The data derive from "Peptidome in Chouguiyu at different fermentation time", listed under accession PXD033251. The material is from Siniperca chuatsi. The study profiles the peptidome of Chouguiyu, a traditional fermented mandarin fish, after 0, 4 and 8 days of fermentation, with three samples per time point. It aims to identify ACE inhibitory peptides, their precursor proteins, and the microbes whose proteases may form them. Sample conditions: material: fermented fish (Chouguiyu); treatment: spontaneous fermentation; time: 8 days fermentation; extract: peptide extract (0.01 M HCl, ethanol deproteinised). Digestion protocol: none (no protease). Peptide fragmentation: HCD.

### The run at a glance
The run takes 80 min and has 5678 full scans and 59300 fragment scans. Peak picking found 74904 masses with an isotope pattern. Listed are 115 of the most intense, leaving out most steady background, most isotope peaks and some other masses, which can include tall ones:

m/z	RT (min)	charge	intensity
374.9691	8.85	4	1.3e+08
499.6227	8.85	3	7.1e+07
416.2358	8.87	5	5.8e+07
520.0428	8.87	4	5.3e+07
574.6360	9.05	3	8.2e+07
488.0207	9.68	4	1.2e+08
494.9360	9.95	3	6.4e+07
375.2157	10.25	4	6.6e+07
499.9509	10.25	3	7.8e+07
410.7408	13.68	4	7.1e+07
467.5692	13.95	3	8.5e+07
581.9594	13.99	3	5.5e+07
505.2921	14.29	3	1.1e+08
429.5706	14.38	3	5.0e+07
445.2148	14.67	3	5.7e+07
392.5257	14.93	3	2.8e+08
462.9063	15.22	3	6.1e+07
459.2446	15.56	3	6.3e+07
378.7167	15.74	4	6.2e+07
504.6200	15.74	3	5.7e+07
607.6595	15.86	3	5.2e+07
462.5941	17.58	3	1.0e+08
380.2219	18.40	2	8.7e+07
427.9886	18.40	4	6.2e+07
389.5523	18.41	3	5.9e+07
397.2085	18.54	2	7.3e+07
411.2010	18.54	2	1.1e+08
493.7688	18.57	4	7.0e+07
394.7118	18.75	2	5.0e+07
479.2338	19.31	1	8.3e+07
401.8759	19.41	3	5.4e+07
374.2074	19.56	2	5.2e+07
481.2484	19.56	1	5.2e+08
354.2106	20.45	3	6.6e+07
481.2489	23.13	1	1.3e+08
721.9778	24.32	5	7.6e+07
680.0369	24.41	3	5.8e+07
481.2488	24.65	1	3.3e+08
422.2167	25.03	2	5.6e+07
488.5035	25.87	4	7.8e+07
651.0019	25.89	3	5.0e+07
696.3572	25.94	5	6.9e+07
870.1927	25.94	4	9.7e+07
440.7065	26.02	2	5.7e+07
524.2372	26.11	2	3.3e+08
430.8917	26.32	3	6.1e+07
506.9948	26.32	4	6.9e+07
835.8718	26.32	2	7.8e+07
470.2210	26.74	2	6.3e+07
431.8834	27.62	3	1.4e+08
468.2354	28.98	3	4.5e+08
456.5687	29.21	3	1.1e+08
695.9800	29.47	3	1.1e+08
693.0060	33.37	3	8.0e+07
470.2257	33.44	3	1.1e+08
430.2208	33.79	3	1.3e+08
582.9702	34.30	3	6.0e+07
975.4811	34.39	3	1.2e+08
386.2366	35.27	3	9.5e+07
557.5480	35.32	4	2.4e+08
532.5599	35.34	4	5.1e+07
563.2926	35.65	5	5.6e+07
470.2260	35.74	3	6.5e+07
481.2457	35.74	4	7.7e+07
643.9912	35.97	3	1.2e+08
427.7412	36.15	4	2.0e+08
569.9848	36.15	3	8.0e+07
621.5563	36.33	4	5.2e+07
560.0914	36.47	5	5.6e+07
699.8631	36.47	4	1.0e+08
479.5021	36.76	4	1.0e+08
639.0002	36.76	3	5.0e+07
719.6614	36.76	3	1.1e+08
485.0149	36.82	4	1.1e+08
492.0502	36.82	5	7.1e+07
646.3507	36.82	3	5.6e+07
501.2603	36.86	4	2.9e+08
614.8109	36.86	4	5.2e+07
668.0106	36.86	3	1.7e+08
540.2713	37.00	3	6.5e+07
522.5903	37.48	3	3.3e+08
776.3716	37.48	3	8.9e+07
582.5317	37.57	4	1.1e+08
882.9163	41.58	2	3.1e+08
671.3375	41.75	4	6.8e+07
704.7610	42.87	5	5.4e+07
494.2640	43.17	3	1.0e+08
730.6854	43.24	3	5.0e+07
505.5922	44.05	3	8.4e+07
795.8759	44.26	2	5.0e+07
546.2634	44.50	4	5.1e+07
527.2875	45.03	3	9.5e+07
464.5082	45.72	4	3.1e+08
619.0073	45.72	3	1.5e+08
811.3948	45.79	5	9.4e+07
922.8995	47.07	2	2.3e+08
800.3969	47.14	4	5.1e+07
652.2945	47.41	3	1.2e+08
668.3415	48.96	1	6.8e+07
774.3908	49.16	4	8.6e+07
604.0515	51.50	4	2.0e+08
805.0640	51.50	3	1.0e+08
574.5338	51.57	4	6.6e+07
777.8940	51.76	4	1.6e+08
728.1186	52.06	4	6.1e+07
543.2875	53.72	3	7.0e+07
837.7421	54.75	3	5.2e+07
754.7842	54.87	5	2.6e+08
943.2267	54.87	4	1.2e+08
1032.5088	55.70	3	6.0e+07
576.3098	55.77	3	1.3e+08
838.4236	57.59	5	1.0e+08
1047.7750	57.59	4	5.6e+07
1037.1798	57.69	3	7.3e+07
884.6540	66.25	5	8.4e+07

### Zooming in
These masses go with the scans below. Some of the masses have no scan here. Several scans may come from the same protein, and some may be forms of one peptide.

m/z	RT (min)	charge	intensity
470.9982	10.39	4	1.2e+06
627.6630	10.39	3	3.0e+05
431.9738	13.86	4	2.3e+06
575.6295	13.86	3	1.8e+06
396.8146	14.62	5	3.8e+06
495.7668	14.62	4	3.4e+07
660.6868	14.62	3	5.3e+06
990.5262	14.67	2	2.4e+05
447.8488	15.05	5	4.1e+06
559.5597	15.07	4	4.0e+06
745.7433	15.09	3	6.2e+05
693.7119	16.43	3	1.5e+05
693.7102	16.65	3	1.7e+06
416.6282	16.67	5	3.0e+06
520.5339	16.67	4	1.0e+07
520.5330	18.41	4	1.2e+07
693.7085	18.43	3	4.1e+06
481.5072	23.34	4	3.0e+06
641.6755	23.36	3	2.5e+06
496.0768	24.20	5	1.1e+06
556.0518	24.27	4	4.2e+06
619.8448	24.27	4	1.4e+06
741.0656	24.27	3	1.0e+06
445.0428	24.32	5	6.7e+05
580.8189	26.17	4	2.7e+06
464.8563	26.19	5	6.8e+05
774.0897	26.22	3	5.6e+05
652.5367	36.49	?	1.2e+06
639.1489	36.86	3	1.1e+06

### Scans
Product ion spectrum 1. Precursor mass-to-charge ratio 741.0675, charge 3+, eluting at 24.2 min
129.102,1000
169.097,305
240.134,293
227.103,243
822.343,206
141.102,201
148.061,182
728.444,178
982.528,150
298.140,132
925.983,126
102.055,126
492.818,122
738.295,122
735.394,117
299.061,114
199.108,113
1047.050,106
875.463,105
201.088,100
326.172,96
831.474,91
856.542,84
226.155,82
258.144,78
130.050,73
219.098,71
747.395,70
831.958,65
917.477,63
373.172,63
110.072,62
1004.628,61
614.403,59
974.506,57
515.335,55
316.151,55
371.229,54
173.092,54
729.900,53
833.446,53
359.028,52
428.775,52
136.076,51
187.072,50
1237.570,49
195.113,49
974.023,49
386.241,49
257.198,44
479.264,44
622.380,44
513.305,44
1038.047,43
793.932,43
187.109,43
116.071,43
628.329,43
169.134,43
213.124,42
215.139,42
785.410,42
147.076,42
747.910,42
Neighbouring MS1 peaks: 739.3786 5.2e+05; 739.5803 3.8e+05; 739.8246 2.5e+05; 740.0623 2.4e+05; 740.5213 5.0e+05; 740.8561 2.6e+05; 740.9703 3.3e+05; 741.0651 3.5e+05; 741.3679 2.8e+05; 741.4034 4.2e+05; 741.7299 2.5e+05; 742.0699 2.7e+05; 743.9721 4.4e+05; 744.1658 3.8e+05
Peptide: KELTYQTEEDKKNVVRLQ (99%)
Protein: Fast skeletal muscle myosin heavy chain isoform 3 (G0YU50, Siniperca chuatsi)
Peak assignments: 240.134 is b2-H2O | 728.444 is y6 | 982.528 is y16++ | 925.983 is y15++ | 102.055 is immonium E | 492.818 is y8++ | 735.394 is parent-NH3+++ | 1047.050 is y17++ | 875.463 is y14++ | 856.542 is y7 | 258.144 is b2 | 130.050 is y1-NH3 | 917.477 is y15-NH3++ | 373.172 is int. EDK | 614.403 is y5 | 515.335 is y4 | 371.229 is b3 | 729.900 is y12++ | 428.775 is y7++ | 136.076 is immonium Y | 1237.570 is b10 | 974.023 is y16-NH3++ | 1038.047 is b17++ | 793.932 is y13++ | 785.410 is y13-NH3++ | 147.076 is y1

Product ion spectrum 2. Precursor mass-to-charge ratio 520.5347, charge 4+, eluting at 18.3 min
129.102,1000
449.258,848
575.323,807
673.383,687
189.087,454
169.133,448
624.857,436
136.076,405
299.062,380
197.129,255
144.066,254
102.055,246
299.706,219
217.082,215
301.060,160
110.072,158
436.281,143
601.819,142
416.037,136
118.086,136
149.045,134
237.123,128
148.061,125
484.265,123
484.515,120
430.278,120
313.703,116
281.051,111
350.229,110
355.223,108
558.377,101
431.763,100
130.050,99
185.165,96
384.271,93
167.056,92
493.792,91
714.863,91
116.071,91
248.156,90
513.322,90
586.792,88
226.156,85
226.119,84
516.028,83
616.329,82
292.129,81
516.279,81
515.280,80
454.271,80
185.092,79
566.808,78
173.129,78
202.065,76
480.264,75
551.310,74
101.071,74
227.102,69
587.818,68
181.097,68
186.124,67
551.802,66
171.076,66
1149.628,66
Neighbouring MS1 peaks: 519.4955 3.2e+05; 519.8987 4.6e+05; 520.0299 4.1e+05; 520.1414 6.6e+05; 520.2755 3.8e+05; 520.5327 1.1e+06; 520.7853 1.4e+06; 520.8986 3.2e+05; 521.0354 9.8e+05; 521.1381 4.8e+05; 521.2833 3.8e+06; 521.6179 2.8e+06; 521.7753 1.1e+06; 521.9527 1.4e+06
Peptide: RVKELTYQTEEDKKNVV (90%)
Protein: Fast skeletal muscle myosin heavy chain isoform 3 (G0YU50, Siniperca chuatsi)
Peak assignments: 136.076 is immonium Y | 102.055 is immonium E | 118.086 is y1 | 313.703 is b5++ | 355.223 is b6-H2O++ | 384.271 is b3 | 248.156 is b4-H2O++ | 513.322 is b4 | 586.792 is y10-NH3++ | 516.028 is parent-H2O++++ | 616.329 is b10-NH3++ | 516.279 is parent-NH3++++ | 551.310 is b9-H2O++ | 101.071 is immonium Q | 551.802 is b9-NH3++

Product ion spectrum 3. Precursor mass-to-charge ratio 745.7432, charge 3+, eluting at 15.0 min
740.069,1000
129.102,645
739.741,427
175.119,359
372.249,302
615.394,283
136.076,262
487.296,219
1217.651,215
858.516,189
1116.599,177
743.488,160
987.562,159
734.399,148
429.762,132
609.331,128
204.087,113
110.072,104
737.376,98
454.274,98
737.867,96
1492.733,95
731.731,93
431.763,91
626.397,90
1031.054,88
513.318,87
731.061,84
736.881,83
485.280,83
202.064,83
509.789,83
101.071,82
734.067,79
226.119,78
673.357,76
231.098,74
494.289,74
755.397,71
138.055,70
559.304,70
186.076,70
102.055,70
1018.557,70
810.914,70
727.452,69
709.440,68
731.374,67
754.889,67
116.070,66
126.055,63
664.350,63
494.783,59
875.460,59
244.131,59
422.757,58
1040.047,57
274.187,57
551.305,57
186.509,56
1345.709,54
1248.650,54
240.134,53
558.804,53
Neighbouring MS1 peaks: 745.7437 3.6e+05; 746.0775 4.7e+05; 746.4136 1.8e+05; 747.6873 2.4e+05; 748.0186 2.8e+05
Peptide: RVKELTYQTEEDKKNVVR (99%)
Protein: Fast skeletal muscle myosin heavy chain isoform 3 (G0YU50, Siniperca chuatsi)
Peak assignments: 740.069 is parent-NH3+++ | 739.741 is parent-H2O+++ | 175.119 is y1 | 372.249 is y6++ | 615.394 is y5 | 136.076 is immonium Y | 487.296 is y4 | 1217.651 is y10 | 858.516 is y7 | 1116.599 is y9 | 743.488 is y6 | 987.562 is y8 | 429.762 is y7++ | 609.331 is y10++ | 737.867 is b12-H2O++ | 1492.733 is b12 | 626.397 is b5 | 1031.054 is b17++ | 513.318 is b4 | 485.280 is y8-H2O++ | 509.789 is b8++ | 101.071 is immonium Q | 673.357 is y11++ | 231.098 is int. TE | 494.289 is y8++ | 755.397 is y12++ M+1 | 559.304 is y9++ M+1 | 102.055 is immonium E | 1018.557 is b8 | 810.914 is b13++ | 727.452 is b6 | 709.440 is b6-H2O | 754.889 is y12++ | 664.350 is y11-H2O++ | 244.131 is int. DK | 1040.047 is y17++ | 274.187 is y2 | 551.305 is b9-H2O++ | 1345.709 is y11 | 1248.650 is b10 | 558.804 is y9++

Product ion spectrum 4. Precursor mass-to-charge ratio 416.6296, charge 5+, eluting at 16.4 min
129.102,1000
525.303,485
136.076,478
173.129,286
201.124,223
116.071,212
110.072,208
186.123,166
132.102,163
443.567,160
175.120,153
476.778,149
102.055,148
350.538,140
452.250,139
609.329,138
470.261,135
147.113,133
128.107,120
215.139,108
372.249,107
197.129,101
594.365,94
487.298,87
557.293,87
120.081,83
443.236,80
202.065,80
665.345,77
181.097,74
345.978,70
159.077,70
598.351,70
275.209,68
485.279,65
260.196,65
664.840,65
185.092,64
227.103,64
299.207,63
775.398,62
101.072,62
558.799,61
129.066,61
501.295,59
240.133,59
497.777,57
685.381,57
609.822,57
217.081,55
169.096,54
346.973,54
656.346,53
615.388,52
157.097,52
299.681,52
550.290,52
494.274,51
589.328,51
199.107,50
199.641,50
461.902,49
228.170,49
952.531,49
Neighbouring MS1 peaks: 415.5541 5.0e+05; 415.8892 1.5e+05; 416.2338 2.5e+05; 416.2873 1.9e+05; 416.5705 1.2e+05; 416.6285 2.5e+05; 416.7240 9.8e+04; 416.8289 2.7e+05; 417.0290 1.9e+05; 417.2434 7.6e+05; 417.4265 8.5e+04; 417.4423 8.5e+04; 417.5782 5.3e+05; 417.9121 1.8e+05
Against scan 3, this peptide measures about 156.10 Da lighter. The peaks in common include scan 3's y1, y4, y5, y6++, y9++ and y10++.
Peptide: VKELTYQTEEDKKNVVR (99%)
Protein: Fast skeletal muscle myosin heavy chain isoform 3 (G0YU50, Siniperca chuatsi)
Peak assignments: 136.076 is immonium Y | 175.120 is y1 | 102.055 is immonium E | 609.329 is y10++ | 372.249 is y6++ | 487.298 is y4 | 665.345 is y11-NH3++ M+1 | 485.279 is y8-H2O++ | 664.840 is y11-NH3++ | 101.072 is immonium Q | 558.799 is y9++ | 615.388 is y5 | 550.290 is y9-NH3++ | 494.274 is y8++ | 228.170 is b2

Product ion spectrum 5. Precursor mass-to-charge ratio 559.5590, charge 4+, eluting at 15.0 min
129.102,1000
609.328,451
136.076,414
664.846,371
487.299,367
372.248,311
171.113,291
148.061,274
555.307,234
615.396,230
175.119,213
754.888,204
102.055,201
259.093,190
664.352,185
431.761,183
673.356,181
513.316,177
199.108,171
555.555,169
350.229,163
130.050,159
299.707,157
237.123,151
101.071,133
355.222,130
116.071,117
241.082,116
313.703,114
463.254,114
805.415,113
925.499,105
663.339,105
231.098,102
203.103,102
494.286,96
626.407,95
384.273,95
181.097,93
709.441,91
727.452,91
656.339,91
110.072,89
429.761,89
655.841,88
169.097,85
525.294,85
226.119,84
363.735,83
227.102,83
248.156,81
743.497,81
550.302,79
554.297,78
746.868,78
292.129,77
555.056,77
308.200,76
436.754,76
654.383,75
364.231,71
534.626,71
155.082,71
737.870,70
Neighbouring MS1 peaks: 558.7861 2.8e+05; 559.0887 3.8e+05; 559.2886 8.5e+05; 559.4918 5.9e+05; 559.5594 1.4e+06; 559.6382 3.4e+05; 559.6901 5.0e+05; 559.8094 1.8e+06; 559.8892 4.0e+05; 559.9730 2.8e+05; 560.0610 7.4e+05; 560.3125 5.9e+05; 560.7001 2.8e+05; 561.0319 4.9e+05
The same neutral mass as scan 3, at another charge and at about the same time. The peaks in common include scan 3's y5, y6, y6++, y7++, y8++, y10++, y11++ and y12++.
Peptide: RVKELTYQTEEDKKNVVR (99%)
Protein: Fast skeletal muscle myosin heavy chain isoform 3 (G0YU50, Siniperca chuatsi)
Peak assignments: 609.328 is y10++ | 136.076 is immonium Y | 664.846 is y11-NH3++ | 487.299 is y4 | 372.248 is y6++ | 555.307 is parent-NH3++++ | 615.396 is y5 | 175.119 is y1 | 754.888 is y12++ | 102.055 is immonium E | 259.093 is int. EE | 664.352 is y11-H2O++ | 673.356 is y11++ | 513.316 is b4 | 555.555 is parent-NH3++++ M+1 | 101.071 is immonium Q | 355.222 is b6-H2O++ | 241.082 is int. EE-H2O | 313.703 is b5++ | 805.415 is y13++ | 231.098 is int. TE | 203.103 is int. TE-CO | 494.286 is y8++ | 626.407 is b5 | 384.273 is b3 | 709.441 is b6-H2O | 727.452 is b6 | 429.761 is y7++ | 363.735 is y6-NH3++ | 248.156 is b4-H2O++ | 743.497 is y6 | 746.868 is b12++ | 292.129 is int. YQ | 555.056 is parent-H2O++++ | 308.200 is y5++ | 436.754 is b7-H2O++ | 364.231 is b6++ | 737.870 is b12-H2O++

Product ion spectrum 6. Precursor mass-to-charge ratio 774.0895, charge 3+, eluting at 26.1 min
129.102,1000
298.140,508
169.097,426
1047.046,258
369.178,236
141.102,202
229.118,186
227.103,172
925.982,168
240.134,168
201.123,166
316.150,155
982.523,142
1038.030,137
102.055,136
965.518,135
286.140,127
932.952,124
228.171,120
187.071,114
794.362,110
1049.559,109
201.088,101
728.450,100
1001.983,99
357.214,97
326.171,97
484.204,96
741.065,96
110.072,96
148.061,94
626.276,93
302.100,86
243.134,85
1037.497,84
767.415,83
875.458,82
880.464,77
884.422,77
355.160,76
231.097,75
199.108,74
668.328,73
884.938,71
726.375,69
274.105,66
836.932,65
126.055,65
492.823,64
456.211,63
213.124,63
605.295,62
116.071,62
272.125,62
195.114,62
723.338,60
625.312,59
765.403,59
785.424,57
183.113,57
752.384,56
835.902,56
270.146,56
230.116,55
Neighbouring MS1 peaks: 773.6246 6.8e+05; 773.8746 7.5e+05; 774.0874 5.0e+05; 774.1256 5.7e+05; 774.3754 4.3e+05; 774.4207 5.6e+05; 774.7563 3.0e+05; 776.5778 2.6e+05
Relative to scan 1, the neutral mass is about 99.07 Da heavier. The peaks in common include scan 1's y6, y8++, y14++, y15++, y16++ and y17++. Moved by the same mass: that scan's b2 to 357.214 (b3 here).
Peptide: VKELTYQTEEDKKNVVRLQ (90%)
Protein: Fast skeletal muscle myosin heavy chain isoform 3 (G0YU50, Siniperca chuatsi)
Peak assignments: 1047.046 is y17++ | 925.982 is y15++ | 982.523 is y16++ | 1038.030 is y17-H2O++ | 102.055 is immonium E | 228.171 is b2 | 728.450 is y6 | 357.214 is b3 | 741.065 is y18+++ | 243.134 is y2-NH3 | 875.458 is y14++ | 492.823 is y8++ | 785.424 is y13-NH3++

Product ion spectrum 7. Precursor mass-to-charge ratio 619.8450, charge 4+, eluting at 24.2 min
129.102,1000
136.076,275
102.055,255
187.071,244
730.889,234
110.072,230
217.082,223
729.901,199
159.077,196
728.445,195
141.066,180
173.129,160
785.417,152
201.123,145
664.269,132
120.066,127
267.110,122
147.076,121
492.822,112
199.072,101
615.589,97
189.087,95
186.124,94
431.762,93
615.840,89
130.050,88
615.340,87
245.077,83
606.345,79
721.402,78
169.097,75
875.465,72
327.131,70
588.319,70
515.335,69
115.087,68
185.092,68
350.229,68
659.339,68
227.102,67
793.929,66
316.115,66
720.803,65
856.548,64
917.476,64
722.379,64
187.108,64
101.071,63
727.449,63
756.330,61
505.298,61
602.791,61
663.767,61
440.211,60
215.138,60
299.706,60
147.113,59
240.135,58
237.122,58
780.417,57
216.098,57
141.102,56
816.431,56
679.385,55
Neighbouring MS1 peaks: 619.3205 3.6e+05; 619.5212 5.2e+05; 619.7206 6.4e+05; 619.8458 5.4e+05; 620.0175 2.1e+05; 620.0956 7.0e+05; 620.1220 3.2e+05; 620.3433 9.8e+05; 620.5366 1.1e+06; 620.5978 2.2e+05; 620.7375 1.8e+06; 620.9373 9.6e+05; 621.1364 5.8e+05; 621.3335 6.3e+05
Against scan 6, this peptide measures about 156.10 Da heavier. The peaks in common include that scan's y6, y8++ and y14++.
Peptide: RVKELTYQTEEDKKNVVRLQ (90%)
Protein: Fast skeletal muscle myosin heavy chain isoform 3 (G0YU50, Siniperca chuatsi)
Peak assignments: 136.076 is immonium Y | 102.055 is immonium E | 729.901 is y12++ | 728.445 is y6 | 785.417 is y13-NH3++ | 147.076 is y1 | 492.822 is y8++ | 615.589 is parent-NH3++++ | 615.840 is b10-H2O++ | 130.050 is y1-NH3 | 615.340 is parent-H2O++++ | 606.345 is y10-NH3++ | 721.402 is y12-NH3++ | 875.465 is y14++ | 515.335 is y4 | 793.929 is y13++ | 856.548 is y7 | 917.476 is y15-NH3++ | 101.071 is immonium Q | 727.449 is b6 | 679.385 is y11++

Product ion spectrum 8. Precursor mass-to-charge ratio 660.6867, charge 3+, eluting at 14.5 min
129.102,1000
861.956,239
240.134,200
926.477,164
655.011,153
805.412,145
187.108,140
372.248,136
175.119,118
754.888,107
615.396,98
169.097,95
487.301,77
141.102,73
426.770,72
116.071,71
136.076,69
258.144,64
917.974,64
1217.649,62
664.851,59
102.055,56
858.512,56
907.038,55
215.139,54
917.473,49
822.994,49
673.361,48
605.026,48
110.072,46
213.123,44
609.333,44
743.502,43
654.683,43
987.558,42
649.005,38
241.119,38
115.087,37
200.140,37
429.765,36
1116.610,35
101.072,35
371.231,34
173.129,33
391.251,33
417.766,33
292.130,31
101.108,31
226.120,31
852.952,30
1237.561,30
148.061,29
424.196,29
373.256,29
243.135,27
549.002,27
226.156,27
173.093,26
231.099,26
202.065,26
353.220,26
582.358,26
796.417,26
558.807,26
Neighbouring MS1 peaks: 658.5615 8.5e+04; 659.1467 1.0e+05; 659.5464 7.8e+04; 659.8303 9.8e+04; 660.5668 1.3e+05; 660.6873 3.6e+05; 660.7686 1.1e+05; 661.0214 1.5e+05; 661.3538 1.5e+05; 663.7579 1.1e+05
Relative to scan 4, this peptide measures about 99.07 Da lighter. The peaks in common include that scan's y1, y4, y5, y6++, y9++ and y10++.
Peptide: KELTYQTEEDKKNVVR (99%)
Protein: Fast skeletal muscle myosin heavy chain isoform 3 (G0YU50, Siniperca chuatsi)
Peak assignments: 861.956 is y14++ | 240.134 is b2-H2O | 926.477 is y15++ | 655.011 is parent-NH3+++ | 805.412 is y13++ | 372.248 is y6++ | 175.119 is y1 | 754.888 is y12++ | 615.396 is y5 | 487.301 is y4 | 136.076 is immonium Y | 258.144 is b2 | 917.974 is y15-NH3++ | 1217.649 is y10 | 664.851 is y11-NH3++ | 102.055 is immonium E | 858.512 is y7 | 215.139 is int. LT | 917.473 is y15-H2O++ | 673.361 is y11++ | 609.333 is y10++ | 743.502 is y6 | 654.683 is parent-H2O+++ | 987.558 is y8 | 241.119 is b2-NH3 | 429.765 is y7++ | 1116.610 is y9 | 101.072 is immonium Q | 371.231 is b3 | 292.130 is int. YQ | 101.108 is a1 | 852.952 is y14-H2O++ | 1237.561 is b10 | 373.256 is y3 | 243.135 is int. EL | 231.099 is int. TE | 353.220 is b3-H2O | 796.417 is y13-H2O++ | 558.807 is y9++

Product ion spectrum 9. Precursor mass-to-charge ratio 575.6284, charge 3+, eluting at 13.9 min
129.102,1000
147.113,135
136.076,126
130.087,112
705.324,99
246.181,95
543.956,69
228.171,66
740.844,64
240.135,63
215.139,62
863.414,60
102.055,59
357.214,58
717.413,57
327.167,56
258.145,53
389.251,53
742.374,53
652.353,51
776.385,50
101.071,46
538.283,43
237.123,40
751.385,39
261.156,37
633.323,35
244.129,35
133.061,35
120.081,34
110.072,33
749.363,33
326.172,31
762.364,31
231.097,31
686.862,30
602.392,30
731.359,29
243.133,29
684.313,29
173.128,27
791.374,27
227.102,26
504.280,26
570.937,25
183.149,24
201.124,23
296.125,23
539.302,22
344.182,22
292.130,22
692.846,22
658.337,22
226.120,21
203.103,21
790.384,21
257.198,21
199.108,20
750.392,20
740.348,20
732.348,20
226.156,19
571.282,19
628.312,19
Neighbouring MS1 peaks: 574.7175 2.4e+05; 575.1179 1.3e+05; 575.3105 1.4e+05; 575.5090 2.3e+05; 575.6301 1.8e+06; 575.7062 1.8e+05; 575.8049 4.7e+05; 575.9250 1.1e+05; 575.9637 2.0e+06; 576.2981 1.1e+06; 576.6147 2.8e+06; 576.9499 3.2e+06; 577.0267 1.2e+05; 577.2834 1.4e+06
Relative to scan 6, this peptide measures about 595.38 Da lighter. The peaks in common include scan 6's b2 and b3. Shifted by that mass, divided by the ion's charge: scan 6's y6 to 133.061 (y1 here), y17++ to 749.363 (y12++ here).
Peptide: VKELTYQTEEDKKN (99%)
Protein: Fast skeletal muscle myosin heavy chain isoform 3 (G0YU50, Siniperca chuatsi)
Peak assignments: 136.076 is immonium Y | 228.171 is b2 | 740.844 is y12-NH3++ | 863.414 is y7 | 102.055 is immonium E | 357.214 is b3 | 389.251 is y3 | 101.071 is immonium Q | 261.156 is y2 | 633.323 is y5 | 244.129 is y2-NH3 | 133.061 is y1 | 749.363 is y12++ | 762.364 is y6 | 504.280 is y4 | 740.348 is y12-H2O++

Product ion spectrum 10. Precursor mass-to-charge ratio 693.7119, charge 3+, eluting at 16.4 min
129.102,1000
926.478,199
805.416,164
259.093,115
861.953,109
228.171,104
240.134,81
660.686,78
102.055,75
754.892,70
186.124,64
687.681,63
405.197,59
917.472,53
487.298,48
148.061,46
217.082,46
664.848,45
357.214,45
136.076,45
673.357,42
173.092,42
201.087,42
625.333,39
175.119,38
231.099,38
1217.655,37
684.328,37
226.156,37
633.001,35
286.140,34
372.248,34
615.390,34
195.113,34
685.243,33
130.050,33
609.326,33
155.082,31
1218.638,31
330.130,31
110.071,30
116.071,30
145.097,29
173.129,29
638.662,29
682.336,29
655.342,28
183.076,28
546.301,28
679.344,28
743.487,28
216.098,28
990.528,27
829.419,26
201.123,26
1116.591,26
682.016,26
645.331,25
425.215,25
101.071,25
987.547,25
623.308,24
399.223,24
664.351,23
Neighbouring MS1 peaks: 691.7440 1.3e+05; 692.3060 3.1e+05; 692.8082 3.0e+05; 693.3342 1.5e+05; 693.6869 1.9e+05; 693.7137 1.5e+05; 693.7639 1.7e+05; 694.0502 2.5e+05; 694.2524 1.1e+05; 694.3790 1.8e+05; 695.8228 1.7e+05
The same neutral mass as scan 4, at another charge and at about the same time. Recurring here: scan 4's b2, y1, y4, y5, y6++ and y10++.
Peptide: VKELTYQTEEDKKNVVR (99%)
Protein: Fast skeletal muscle myosin heavy chain isoform 3 (G0YU50, Siniperca chuatsi)
Peak assignments: 926.478 is y15++ | 805.416 is y13++ | 861.953 is y14++ | 228.171 is b2 | 660.686 is y16+++ | 102.055 is immonium E | 754.892 is y12++ | 917.472 is y15-H2O++ | 487.298 is y4 | 664.848 is y11-NH3++ | 357.214 is b3 | 136.076 is immonium Y | 673.357 is y11++ | 175.119 is y1 | 1217.655 is y10 | 372.248 is y6++ | 615.390 is y5 | 609.326 is y10++ | 743.487 is y6 | 990.528 is y16++ | 1116.591 is y9 | 101.071 is immonium Q | 987.547 is y8 | 664.351 is y11-H2O++

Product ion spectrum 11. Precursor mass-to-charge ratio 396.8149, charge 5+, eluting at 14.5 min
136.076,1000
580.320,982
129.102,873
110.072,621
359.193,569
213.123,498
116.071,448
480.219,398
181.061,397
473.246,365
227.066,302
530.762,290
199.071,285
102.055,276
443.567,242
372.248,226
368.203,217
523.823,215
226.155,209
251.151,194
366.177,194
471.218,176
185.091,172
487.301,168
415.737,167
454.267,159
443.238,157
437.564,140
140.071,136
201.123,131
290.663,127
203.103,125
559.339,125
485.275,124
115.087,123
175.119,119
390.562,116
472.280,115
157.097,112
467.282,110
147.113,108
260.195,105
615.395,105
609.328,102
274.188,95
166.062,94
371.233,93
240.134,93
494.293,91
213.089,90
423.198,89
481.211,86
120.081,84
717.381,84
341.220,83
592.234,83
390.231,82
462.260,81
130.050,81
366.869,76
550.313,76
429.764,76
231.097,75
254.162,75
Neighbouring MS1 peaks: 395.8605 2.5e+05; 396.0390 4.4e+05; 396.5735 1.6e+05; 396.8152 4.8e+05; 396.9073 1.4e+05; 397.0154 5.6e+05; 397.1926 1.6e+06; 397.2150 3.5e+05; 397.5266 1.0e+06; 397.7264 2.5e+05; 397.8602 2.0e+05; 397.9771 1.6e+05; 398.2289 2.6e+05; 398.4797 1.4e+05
Same neutral mass as scan 8, in a different charge state and at about the same time. The peaks in common include scan 8's b3, y1, y4, y5, y6++, y7++ and y10++.
Peptide: KELTYQTEEDKKNVVR (99%)
Protein: Fast skeletal muscle myosin heavy chain isoform 3 (G0YU50, Siniperca chuatsi)
Peak assignments: 136.076 is immonium Y | 102.055 is immonium E | 372.248 is y6++ | 487.301 is y4 | 454.267 is b4-H2O | 485.275 is y8-H2O++ | 175.119 is y1 | 472.280 is b4 | 615.395 is y5 | 609.328 is y10++ | 274.188 is y2 | 371.233 is b3 | 240.134 is b2-H2O | 429.764 is y7++

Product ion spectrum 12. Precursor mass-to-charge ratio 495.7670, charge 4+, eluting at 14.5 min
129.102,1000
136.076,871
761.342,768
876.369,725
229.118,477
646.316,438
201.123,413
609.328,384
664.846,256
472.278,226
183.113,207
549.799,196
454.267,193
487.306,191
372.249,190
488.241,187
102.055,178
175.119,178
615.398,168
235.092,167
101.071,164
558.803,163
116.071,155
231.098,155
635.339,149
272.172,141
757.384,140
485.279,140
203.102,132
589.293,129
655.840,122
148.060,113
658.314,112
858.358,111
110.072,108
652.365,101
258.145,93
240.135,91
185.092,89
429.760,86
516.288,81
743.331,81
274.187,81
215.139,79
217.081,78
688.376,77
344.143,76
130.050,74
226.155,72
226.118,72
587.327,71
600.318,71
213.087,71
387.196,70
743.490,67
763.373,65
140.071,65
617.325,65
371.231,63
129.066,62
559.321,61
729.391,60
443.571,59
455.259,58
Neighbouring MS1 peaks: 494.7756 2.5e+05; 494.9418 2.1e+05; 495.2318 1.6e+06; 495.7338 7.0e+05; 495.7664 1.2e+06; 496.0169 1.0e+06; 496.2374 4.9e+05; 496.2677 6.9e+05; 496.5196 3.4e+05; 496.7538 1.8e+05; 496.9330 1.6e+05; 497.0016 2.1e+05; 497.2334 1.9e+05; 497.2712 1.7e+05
The same neutral mass as scan 8, in a different charge state and at about the same time. Recurring here: scan 8's y1, y4, y5, y6, y6++, y7++, y9++ and y10++.
Peptide: KELTYQTEEDKKNVVR (99%)
Protein: Fast skeletal muscle myosin heavy chain isoform 3 (G0YU50, Siniperca chuatsi)
Peak assignments: 136.076 is immonium Y | 609.328 is y10++ | 664.846 is y11-NH3++ | 472.278 is b4 | 549.799 is y9-H2O++ | 454.267 is b4-H2O | 487.306 is y4 | 372.249 is y6++ | 488.241 is b8-H2O++ | 102.055 is immonium E | 175.119 is y1 | 615.398 is y5 | 101.071 is immonium Q | 558.803 is y9++ | 635.339 is b5 | 485.279 is y8-H2O++ | 258.145 is b2 | 240.135 is b2-H2O | 429.760 is y7++ | 274.187 is y2 | 600.318 is y10-H2O++ | 743.490 is y6 | 617.325 is b5-H2O | 371.231 is b3

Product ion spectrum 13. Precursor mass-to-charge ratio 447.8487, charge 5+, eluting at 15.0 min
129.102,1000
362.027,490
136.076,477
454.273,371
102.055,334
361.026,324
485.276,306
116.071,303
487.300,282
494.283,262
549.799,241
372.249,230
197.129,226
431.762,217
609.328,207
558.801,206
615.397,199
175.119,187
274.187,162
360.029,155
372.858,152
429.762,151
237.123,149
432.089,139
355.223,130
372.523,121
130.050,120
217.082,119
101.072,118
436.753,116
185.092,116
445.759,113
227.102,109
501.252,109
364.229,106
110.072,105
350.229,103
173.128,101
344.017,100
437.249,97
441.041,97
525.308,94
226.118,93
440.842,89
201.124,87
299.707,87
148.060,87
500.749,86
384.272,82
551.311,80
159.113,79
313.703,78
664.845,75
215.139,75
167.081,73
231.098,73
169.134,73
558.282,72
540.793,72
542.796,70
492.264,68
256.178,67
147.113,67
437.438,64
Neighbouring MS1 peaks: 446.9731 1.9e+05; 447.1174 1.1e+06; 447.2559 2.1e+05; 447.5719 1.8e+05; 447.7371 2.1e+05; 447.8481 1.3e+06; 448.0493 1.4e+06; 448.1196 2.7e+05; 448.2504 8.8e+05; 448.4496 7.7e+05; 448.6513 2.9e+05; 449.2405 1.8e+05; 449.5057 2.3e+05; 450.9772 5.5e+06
The same neutral mass as scan 5, at another charge and at about the same time. The peaks in common include scan 5's b6++, y1, y4, y5, y6++, y7++, y8++ and y10++.
Peptide: RVKELTYQTEEDKKNVVR (99%)
Protein: Fast skeletal muscle myosin heavy chain isoform 3 (G0YU50, Siniperca chuatsi)
Peak assignments: 136.076 is immonium Y | 102.055 is immonium E | 485.276 is y8-H2O++ | 487.300 is y4 | 494.283 is y8++ | 549.799 is y9-H2O++ | 372.249 is y6++ | 609.328 is y10++ | 558.801 is y9++ | 615.397 is y5 | 175.119 is y1 | 274.187 is y2 | 429.762 is y7++ | 355.223 is b6-H2O++ | 101.072 is immonium Q | 436.753 is b7-H2O++ | 445.759 is b7++ | 364.229 is b6++ | 437.249 is b7-NH3++ | 384.272 is b3 | 551.311 is b9-H2O++ | 313.703 is b5++ | 664.845 is y11-NH3++ | 256.178 is b2

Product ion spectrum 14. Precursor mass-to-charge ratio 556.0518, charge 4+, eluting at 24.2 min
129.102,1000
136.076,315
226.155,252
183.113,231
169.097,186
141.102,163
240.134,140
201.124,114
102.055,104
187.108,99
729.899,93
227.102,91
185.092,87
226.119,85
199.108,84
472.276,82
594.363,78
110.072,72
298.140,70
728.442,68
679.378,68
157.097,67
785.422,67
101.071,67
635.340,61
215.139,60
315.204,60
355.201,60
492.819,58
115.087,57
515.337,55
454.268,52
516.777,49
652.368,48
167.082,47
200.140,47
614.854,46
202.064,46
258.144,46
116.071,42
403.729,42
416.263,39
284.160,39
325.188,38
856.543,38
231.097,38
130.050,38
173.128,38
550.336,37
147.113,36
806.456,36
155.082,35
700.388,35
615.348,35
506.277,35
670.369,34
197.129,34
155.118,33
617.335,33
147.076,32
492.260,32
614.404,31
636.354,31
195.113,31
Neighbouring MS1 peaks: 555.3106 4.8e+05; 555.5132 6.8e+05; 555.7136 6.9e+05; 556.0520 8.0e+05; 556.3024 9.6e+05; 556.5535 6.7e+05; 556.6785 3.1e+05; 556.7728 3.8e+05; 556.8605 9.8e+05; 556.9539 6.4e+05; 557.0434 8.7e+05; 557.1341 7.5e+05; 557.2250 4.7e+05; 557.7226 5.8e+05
The same neutral mass as scan 1, in a different charge state and at about the same time. Shared peaks include scan 1's b2, y1, y4, y5, y6, y7, y8++ and y12++.
Peptide: KELTYQTEEDKKNVVRLQ (99%)
Protein: Fast skeletal muscle myosin heavy chain isoform 3 (G0YU50, Siniperca chuatsi)
Peak assignments: 136.076 is immonium Y | 240.134 is b2-H2O | 102.055 is immonium E | 729.899 is y12++ | 472.276 is b4 | 728.442 is y6 | 679.378 is y11++ | 785.422 is y13-NH3++ | 101.071 is immonium Q | 635.340 is b5 | 492.819 is y8++ | 515.337 is y4 | 454.268 is b4-H2O | 614.854 is y10++ | 258.144 is b2 | 416.263 is y3 | 856.543 is y7 | 130.050 is y1-NH3 | 550.336 is y9++ | 670.369 is y11-H2O++ | 617.335 is b5-H2O | 147.076 is y1 | 614.404 is y5

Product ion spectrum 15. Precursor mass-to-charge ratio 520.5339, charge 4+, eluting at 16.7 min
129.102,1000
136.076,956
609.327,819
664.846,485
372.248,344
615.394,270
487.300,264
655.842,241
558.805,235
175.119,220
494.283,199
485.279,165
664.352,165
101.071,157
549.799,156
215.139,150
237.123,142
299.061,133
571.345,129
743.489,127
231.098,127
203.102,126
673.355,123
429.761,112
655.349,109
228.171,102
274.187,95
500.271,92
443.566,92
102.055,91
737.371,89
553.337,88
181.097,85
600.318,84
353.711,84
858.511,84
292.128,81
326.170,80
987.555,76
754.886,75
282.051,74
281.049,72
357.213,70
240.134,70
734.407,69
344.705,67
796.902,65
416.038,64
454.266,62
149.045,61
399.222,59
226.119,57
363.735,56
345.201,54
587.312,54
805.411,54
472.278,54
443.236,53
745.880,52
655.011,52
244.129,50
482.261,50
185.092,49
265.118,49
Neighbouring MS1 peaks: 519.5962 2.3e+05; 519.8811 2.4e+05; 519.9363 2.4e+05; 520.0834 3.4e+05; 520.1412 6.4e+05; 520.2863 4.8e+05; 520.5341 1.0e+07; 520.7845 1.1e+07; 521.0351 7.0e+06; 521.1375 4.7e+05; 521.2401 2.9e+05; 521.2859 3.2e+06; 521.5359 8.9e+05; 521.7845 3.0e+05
The same neutral mass as scan 4, at another charge and at about the same time. The peaks in common include that scan's b2, y1, y4, y5, y6++, y8++, y9++ and y10++.
Peptide: VKELTYQTEEDKKNVVR (99%)
Protein: Fast skeletal muscle myosin heavy chain isoform 3 (G0YU50, Siniperca chuatsi)
Peak assignments: 136.076 is immonium Y | 609.327 is y10++ | 664.846 is y11-NH3++ | 372.248 is y6++ | 615.394 is y5 | 487.300 is y4 | 558.805 is y9++ | 175.119 is y1 | 494.283 is y8++ | 485.279 is y8-H2O++ | 664.352 is y11-H2O++ | 101.071 is immonium Q | 549.799 is y9-H2O++ | 215.139 is int. LT | 237.123 is int. TY-CO | 571.345 is b5 | 743.489 is y6 | 231.098 is int. TE | 203.102 is int. TE-CO | 673.355 is y11++ | 429.761 is y7++ | 228.171 is b2 | 274.187 is y2 | 102.055 is immonium E | 553.337 is b5-H2O | 600.318 is y10-H2O++ | 858.511 is y7 | 292.128 is int. YQ | 987.555 is y8 | 754.886 is y12++ | 357.213 is b3 | 734.407 is b6 | 363.735 is y6-NH3++ | 805.411 is y13++ | 472.278 is int. KELT | 745.880 is y12-H2O++ | 244.129 is int. DK | 482.261 is b8++ | 265.118 is int. TY

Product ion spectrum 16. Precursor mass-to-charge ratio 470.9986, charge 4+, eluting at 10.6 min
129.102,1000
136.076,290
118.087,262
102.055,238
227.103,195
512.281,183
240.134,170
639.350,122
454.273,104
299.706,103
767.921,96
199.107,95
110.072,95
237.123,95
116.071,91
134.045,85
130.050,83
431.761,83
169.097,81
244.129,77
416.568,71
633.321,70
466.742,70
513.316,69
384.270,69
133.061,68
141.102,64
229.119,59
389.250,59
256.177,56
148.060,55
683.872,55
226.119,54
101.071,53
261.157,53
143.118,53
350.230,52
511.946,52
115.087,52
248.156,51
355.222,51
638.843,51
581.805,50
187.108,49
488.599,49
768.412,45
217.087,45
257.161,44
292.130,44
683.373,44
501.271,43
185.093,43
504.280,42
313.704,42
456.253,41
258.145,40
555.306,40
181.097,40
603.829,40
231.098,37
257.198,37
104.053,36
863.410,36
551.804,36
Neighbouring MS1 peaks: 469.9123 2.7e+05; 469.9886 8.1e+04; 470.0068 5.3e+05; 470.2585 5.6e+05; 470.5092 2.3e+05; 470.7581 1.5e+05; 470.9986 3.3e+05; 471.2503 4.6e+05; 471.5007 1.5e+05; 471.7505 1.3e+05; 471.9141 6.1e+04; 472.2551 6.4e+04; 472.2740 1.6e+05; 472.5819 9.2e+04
Compared with scan 9, the neutral mass is about 156.10 Da heavier. Recurring here: that scan's y1, y2, y3, y4, y5 and y7. Moved by the same mass: that scan's b2 to 384.270 (b3 here), b3 to 513.316 (b4 here).
Peptide: RVKELTYQTEEDKKN (99%)
Protein: Fast skeletal muscle myosin heavy chain isoform 3 (G0YU50, Siniperca chuatsi)
Peak assignments: 136.076 is immonium Y | 102.055 is immonium E | 244.129 is y2-NH3 | 633.321 is y5 | 466.742 is parent-NH3++++ | 513.316 is b4 | 384.270 is b3 | 133.061 is y1 | 389.250 is y3 | 256.177 is b2 | 101.071 is immonium Q | 261.157 is y2 | 248.156 is b4-H2O++ | 355.222 is b6-H2O++ | 257.161 is b4++ | 501.271 is b8-NH3++ | 504.280 is y4 | 313.704 is b5++ | 863.410 is y7 | 551.804 is b9-NH3++

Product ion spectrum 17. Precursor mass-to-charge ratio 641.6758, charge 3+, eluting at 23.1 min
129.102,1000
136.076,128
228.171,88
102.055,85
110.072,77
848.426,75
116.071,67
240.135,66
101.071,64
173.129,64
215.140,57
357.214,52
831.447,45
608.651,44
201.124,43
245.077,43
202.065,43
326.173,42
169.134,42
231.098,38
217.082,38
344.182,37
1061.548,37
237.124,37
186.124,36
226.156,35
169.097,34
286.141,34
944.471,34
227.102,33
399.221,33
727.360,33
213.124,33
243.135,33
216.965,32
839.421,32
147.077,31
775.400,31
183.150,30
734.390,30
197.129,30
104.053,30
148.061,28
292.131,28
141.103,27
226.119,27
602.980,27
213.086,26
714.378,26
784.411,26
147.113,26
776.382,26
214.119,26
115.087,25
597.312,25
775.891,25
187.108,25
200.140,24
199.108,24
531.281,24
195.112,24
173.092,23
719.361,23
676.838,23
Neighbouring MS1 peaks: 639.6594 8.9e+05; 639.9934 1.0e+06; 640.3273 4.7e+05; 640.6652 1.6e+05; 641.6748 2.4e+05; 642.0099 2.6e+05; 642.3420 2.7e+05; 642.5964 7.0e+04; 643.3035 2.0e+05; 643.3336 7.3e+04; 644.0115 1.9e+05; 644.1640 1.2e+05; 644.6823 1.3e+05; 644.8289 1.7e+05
Relative to scan 15, the neutral mass is about 156.10 Da lighter. Recurring here: scan 15's b2 and b3. Shifted by that mass, divided by the ion's charge: that scan's y10++ to 531.281 (y9++ here), y12++ to 676.838 (y11++ here), y13++ to 727.360 (y12++ here).
Peptide: VKELTYQTEEDKKNVV (90%)
Protein: Fast skeletal muscle myosin heavy chain isoform 3 (G0YU50, Siniperca chuatsi)
Peak assignments: 136.076 is immonium Y | 228.171 is b2 | 102.055 is immonium E | 848.426 is y14++ | 101.071 is immonium Q | 357.214 is b3 | 608.651 is y15+++ | 1061.548 is y9 | 727.360 is y12++ | 839.421 is y14-H2O++ | 531.281 is y9++ | 676.838 is y11++

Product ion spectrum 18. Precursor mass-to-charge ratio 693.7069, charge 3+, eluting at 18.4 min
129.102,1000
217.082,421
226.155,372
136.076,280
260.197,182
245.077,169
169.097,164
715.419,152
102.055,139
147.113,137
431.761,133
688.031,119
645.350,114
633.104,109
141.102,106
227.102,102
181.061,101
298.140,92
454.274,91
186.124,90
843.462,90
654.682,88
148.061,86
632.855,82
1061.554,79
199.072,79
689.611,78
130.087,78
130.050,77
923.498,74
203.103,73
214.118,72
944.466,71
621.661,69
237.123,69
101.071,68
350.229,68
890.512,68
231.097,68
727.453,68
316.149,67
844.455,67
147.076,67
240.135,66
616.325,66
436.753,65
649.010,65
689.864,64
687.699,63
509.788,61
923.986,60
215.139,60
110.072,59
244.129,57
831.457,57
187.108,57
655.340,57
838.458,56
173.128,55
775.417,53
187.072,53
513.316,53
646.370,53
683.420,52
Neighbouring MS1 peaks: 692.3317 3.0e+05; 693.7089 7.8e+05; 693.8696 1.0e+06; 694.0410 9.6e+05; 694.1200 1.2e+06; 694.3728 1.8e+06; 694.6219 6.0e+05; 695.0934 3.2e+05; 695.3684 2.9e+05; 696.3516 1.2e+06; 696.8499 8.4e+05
Compared with scan 3, this peptide measures about 156.11 Da lighter. The peaks in common include that scan's b4, b6 and b8++. Shifted by that mass: that scan's y8 to 831.457 (y7 here), y10 to 1061.554 (y9 here).
Peptide: RVKELTYQTEEDKKNVV (90%)
Protein: Fast skeletal muscle myosin heavy chain isoform 3 (G0YU50, Siniperca chuatsi)
Peak assignments: 136.076 is immonium Y | 102.055 is immonium E | 688.031 is parent-NH3+++ | 1061.554 is y9 | 101.071 is immonium Q | 890.512 is b7 | 727.453 is b6 | 616.325 is b10-NH3++ | 436.753 is b7-H2O++ | 687.699 is parent-H2O+++ | 509.788 is b8++ | 831.457 is y7 | 513.316 is b4

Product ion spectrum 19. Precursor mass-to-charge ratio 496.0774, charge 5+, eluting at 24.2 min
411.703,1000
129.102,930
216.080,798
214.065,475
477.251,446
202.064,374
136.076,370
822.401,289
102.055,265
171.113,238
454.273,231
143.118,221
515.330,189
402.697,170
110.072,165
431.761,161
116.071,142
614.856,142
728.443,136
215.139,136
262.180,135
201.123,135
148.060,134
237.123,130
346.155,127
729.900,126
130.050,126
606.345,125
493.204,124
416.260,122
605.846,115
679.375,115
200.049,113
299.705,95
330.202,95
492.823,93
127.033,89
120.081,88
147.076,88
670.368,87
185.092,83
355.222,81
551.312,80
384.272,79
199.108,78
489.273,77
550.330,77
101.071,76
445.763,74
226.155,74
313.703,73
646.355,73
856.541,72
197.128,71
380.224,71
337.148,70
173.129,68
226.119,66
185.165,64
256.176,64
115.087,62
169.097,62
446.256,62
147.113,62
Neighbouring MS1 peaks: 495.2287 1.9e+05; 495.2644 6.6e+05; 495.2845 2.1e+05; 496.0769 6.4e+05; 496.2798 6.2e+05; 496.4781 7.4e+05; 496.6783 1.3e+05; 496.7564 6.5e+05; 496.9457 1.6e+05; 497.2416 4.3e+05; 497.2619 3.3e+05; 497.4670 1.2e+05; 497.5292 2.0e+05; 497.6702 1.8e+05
Same neutral mass as scan 7, at another charge and at about the same time. Recurring here: that scan's y1, y4, y6, y7, y8++, y11++ and y12++.
Peptide: RVKELTYQTEEDKKNVVRLQ (99%)
Protein: Fast skeletal muscle myosin heavy chain isoform 3 (G0YU50, Siniperca chuatsi)
Peak assignments: 136.076 is immonium Y | 102.055 is immonium E | 515.330 is y4 | 614.856 is y10++ | 728.443 is y6 | 729.900 is y12++ | 130.050 is y1-NH3 | 606.345 is y10-NH3++ | 416.260 is y3 | 605.846 is y10-H2O++ | 679.375 is y11++ | 492.823 is y8++ | 120.081 is b2-NH3++ | 147.076 is y1 | 670.368 is y11-H2O++ | 355.222 is b6-H2O++ | 551.312 is b9-H2O++ | 384.272 is b3 | 550.330 is y9++ | 101.071 is immonium Q | 445.763 is b7++ | 313.703 is b5++ | 856.541 is y7 | 256.176 is b2

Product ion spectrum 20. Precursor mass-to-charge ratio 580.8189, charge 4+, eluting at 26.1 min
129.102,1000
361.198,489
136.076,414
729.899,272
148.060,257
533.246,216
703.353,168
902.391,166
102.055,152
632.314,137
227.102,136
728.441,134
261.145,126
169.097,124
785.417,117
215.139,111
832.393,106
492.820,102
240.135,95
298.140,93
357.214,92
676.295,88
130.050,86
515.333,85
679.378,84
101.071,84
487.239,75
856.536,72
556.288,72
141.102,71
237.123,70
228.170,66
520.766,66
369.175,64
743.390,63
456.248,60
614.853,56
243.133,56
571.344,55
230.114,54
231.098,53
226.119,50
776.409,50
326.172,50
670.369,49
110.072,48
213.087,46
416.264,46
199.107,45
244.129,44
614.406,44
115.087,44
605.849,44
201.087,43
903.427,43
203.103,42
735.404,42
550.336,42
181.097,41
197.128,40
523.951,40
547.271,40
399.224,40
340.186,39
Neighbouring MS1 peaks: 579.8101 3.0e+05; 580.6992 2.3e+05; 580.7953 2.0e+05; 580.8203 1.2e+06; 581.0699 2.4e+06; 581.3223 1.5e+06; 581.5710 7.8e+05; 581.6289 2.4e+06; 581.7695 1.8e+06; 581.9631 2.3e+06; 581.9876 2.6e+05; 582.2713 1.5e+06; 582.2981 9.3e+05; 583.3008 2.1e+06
Same neutral mass as scan 6, at another charge and at about the same time. Recurring here: scan 6's b2, b3, y6 and y8++.
Peptide: VKELTYQTEEDKKNVVRLQ (99%)
Protein: Fast skeletal muscle myosin heavy chain isoform 3 (G0YU50, Siniperca chuatsi)
Peak assignments: 136.076 is immonium Y | 729.899 is y12++ | 102.055 is immonium E | 728.441 is y6 | 785.417 is y13-NH3++ | 492.820 is y8++ | 357.214 is b3 | 130.050 is y1-NH3 | 515.333 is y4 | 679.378 is y11++ | 101.071 is immonium Q | 856.536 is y7 | 228.170 is b2 | 614.853 is y10++ | 243.133 is y2-NH3 | 571.344 is b5 | 670.369 is y11-H2O++ | 416.264 is y3 | 614.406 is y5 | 605.849 is y10-H2O++ | 550.336 is y9++ | 340.186 is b3-NH3
Apparently also in the isolation window: KEVKEEPAEAVGDWR, charge 3, m/z 581.63; its peaks: 361.198 is y2 | 533.246 is y4 | 632.314 is y5 | 703.353 is y6 | 743.390 is b6 | 832.393 is y7 | 903.427 is y8

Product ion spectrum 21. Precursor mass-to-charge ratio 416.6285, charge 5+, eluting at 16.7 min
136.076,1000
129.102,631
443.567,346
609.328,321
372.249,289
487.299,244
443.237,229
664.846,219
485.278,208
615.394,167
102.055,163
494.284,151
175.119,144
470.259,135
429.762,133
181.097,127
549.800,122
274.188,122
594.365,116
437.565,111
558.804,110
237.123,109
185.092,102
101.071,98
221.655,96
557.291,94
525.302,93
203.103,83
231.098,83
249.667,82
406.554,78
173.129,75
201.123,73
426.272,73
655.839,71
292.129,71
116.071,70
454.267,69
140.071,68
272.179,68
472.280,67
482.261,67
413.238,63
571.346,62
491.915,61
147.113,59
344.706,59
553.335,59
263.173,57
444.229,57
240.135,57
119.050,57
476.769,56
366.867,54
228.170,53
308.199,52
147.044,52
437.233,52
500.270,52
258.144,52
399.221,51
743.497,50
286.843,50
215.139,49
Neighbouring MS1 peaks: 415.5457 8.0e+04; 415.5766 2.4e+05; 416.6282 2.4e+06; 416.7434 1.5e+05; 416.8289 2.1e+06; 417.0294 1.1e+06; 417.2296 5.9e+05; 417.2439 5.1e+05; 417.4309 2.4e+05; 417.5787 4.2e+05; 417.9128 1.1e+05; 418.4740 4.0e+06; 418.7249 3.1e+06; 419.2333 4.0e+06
Same neutral mass as scan 15, at another charge and at about the same time. Recurring here: that scan's y4, y5, y6, y6++, y7++, y8++, y9++ and y10++.
Peptide: VKELTYQTEEDKKNVVR (99%)
Protein: Fast skeletal muscle myosin heavy chain isoform 3 (G0YU50, Siniperca chuatsi)
Peak assignments: 136.076 is immonium Y | 609.328 is y10++ | 372.249 is y6++ | 487.299 is y4 | 664.846 is y11-NH3++ | 485.278 is y8-H2O++ | 615.394 is y5 | 102.055 is immonium E | 494.284 is y8++ | 175.119 is y1 | 429.762 is y7++ | 549.800 is y9-H2O++ | 274.188 is y2 | 558.804 is y9++ | 101.071 is immonium Q | 203.103 is int. TE-CO | 231.098 is int. TE | 406.554 is y10+++ | 292.129 is int. YQ | 472.280 is int. KELT | 482.261 is b8++ | 571.346 is b5 | 553.335 is b5-H2O | 240.135 is int. KE-H2O | 228.170 is b2 | 308.199 is y5++ | 258.144 is int. KE | 743.497 is y6 | 286.843 is y7+++ | 215.139 is int. LT

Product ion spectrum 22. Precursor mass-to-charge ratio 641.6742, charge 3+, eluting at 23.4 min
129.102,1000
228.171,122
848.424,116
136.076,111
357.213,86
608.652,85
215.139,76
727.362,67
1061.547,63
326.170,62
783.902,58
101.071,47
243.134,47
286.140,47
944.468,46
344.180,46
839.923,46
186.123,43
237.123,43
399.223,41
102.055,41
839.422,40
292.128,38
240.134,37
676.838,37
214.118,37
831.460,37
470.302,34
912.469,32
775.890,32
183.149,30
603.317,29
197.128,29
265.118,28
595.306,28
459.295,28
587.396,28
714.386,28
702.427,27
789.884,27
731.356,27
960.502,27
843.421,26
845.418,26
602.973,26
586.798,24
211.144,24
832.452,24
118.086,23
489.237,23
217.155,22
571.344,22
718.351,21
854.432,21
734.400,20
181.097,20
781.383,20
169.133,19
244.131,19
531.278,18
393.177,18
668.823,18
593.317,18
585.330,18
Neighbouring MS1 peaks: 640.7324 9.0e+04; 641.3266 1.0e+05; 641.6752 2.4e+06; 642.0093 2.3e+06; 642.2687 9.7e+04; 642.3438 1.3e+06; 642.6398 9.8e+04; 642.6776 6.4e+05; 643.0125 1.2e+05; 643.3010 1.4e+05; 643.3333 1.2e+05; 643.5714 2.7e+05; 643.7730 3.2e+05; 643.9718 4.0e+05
Same precursor as scan 17 and at about the same time. The peaks in common include scan 17's b2, b3, y9, y9++, y11++, y12++, y14++ and y15+++.
Peptide: VKELTYQTEEDKKNVV (99%)
Protein: Fast skeletal muscle myosin heavy chain isoform 3 (G0YU50, Siniperca chuatsi)
Peak assignments: 228.171 is b2 | 848.424 is y14++ | 136.076 is immonium Y | 357.213 is b3 | 608.652 is y15+++ | 727.362 is y12++ | 1061.547 is y9 | 326.170 is int. ELT-H2O | 783.902 is y13++ | 101.071 is immonium Q | 344.180 is int. ELT | 839.923 is y14-NH3++ | 102.055 is immonium E | 839.422 is y14-H2O++ | 676.838 is y11++ | 831.460 is y7 | 470.302 is b4 | 912.469 is y15++ | 595.306 is y10++ | 459.295 is y4 | 587.396 is y5 | 960.502 is y8 | 845.418 is b14-NH3++ | 586.798 is y10-NH3++ | 211.144 is b2-NH3 | 118.086 is y1 | 217.155 is y2 | 571.344 is b5 | 718.351 is y12-H2O++ | 734.400 is b6 | 531.278 is y9++ | 393.177 is int. TYQ | 668.823 is b11++

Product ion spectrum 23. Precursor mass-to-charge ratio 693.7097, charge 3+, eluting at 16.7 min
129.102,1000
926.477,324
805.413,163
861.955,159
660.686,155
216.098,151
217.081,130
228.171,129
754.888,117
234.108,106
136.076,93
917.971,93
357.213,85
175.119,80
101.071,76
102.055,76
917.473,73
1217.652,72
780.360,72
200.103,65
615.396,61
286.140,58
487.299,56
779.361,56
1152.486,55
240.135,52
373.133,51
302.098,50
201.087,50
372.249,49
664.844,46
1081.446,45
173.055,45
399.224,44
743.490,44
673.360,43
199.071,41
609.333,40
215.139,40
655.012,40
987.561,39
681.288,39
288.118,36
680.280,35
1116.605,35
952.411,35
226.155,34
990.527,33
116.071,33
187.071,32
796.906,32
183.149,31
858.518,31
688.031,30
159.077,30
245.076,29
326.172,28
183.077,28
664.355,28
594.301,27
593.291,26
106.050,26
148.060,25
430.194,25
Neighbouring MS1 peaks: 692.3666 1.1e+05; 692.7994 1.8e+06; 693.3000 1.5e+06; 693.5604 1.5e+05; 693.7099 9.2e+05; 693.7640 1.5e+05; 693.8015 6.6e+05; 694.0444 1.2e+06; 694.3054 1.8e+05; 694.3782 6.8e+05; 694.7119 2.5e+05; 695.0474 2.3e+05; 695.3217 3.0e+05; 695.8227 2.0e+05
Same neutral mass as scan 15, at another charge and at about the same time. Shared peaks include scan 15's y6, y6++, y7, y8, y10++, y11++, y12++ and y13++.
Peptide: VKELTYQTEEDKKNVVR (99%)
Protein: Fast skeletal muscle myosin heavy chain isoform 3 (G0YU50, Siniperca chuatsi)
Peak assignments: 926.477 is y15++ | 805.413 is y13++ | 861.955 is y14++ | 660.686 is y16+++ | 228.171 is b2 | 754.888 is y12++ | 136.076 is immonium Y | 917.971 is y15-NH3++ | 357.213 is b3 | 175.119 is y1 | 101.071 is immonium Q | 102.055 is immonium E | 917.473 is y15-H2O++ | 1217.652 is y10 | 615.396 is y5 | 487.299 is y4 | 372.249 is y6++ | 664.844 is y11-NH3++ | 743.490 is y6 | 673.360 is y11++ | 609.333 is y10++ | 987.561 is y8 | 1116.605 is y9 | 990.527 is y16++ | 858.518 is y7 | 688.031 is parent-NH3+++ | 664.355 is y11-H2O++

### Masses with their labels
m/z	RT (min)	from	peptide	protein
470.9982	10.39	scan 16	RVKELTYQTEEDKKN	Fast skeletal muscle myosin heavy chain isoform 3 (G0YU50)
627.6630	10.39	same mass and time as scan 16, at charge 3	RVKELTYQTEEDKKN	Fast skeletal muscle myosin heavy chain isoform 3 (G0YU50)
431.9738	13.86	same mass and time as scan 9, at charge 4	VKELTYQTEEDKKN	Fast skeletal muscle myosin heavy chain isoform 3 (G0YU50)
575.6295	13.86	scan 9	VKELTYQTEEDKKN	Fast skeletal muscle myosin heavy chain isoform 3 (G0YU50)
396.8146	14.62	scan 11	KELTYQTEEDKKNVVR	Fast skeletal muscle myosin heavy chain isoform 3 (G0YU50)
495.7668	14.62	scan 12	KELTYQTEEDKKNVVR	Fast skeletal muscle myosin heavy chain isoform 3 (G0YU50)
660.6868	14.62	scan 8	KELTYQTEEDKKNVVR	Fast skeletal muscle myosin heavy chain isoform 3 (G0YU50)
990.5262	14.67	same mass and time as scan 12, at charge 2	KELTYQTEEDKKNVVR	Fast skeletal muscle myosin heavy chain isoform 3 (G0YU50)
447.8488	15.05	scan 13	RVKELTYQTEEDKKNVVR	Fast skeletal muscle myosin heavy chain isoform 3 (G0YU50)
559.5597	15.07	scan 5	RVKELTYQTEEDKKNVVR	Fast skeletal muscle myosin heavy chain isoform 3 (G0YU50)
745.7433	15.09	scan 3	RVKELTYQTEEDKKNVVR	Fast skeletal muscle myosin heavy chain isoform 3 (G0YU50)
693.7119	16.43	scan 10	VKELTYQTEEDKKNVVR	Fast skeletal muscle myosin heavy chain isoform 3 (G0YU50)
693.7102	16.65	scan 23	VKELTYQTEEDKKNVVR	Fast skeletal muscle myosin heavy chain isoform 3 (G0YU50)
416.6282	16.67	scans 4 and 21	VKELTYQTEEDKKNVVR	Fast skeletal muscle myosin heavy chain isoform 3 (G0YU50)
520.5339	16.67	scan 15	VKELTYQTEEDKKNVVR	Fast skeletal muscle myosin heavy chain isoform 3 (G0YU50)
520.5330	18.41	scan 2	RVKELTYQTEEDKKNVV	Fast skeletal muscle myosin heavy chain isoform 3 (G0YU50)
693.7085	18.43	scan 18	RVKELTYQTEEDKKNVV	Fast skeletal muscle myosin heavy chain isoform 3 (G0YU50)
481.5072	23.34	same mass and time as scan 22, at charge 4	VKELTYQTEEDKKNVV	Fast skeletal muscle myosin heavy chain isoform 3 (G0YU50)
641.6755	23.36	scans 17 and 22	VKELTYQTEEDKKNVV	Fast skeletal muscle myosin heavy chain isoform 3 (G0YU50)
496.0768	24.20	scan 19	RVKELTYQTEEDKKNVVRLQ	Fast skeletal muscle myosin heavy chain isoform 3 (G0YU50)
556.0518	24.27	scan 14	KELTYQTEEDKKNVVRLQ	Fast skeletal muscle myosin heavy chain isoform 3 (G0YU50)
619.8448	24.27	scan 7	RVKELTYQTEEDKKNVVRLQ	Fast skeletal muscle myosin heavy chain isoform 3 (G0YU50)
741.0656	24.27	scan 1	KELTYQTEEDKKNVVRLQ	Fast skeletal muscle myosin heavy chain isoform 3 (G0YU50)
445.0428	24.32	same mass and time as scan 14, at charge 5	KELTYQTEEDKKNVVRLQ	Fast skeletal muscle myosin heavy chain isoform 3 (G0YU50)
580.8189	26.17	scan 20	VKELTYQTEEDKKNVVRLQ	Fast skeletal muscle myosin heavy chain isoform 3 (G0YU50)
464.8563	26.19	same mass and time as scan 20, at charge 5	VKELTYQTEEDKKNVVRLQ	Fast skeletal muscle myosin heavy chain isoform 3 (G0YU50)
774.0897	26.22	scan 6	VKELTYQTEEDKKNVVRLQ	Fast skeletal muscle myosin heavy chain isoform 3 (G0YU50)
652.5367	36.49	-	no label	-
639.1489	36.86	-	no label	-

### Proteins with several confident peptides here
- Scans 1, 2, 3, 4, 5, 6, 7, 8, 9, 10, 11, 12, 13, 14, 15, 16, 17, 18, 19, 20, 21, 22 and 23: 10 peptides of Fast skeletal muscle myosin heavy chain isoform 3 (G0YU50, Siniperca chuatsi). These scans cover residues 1849-1868 of its 1937 residues.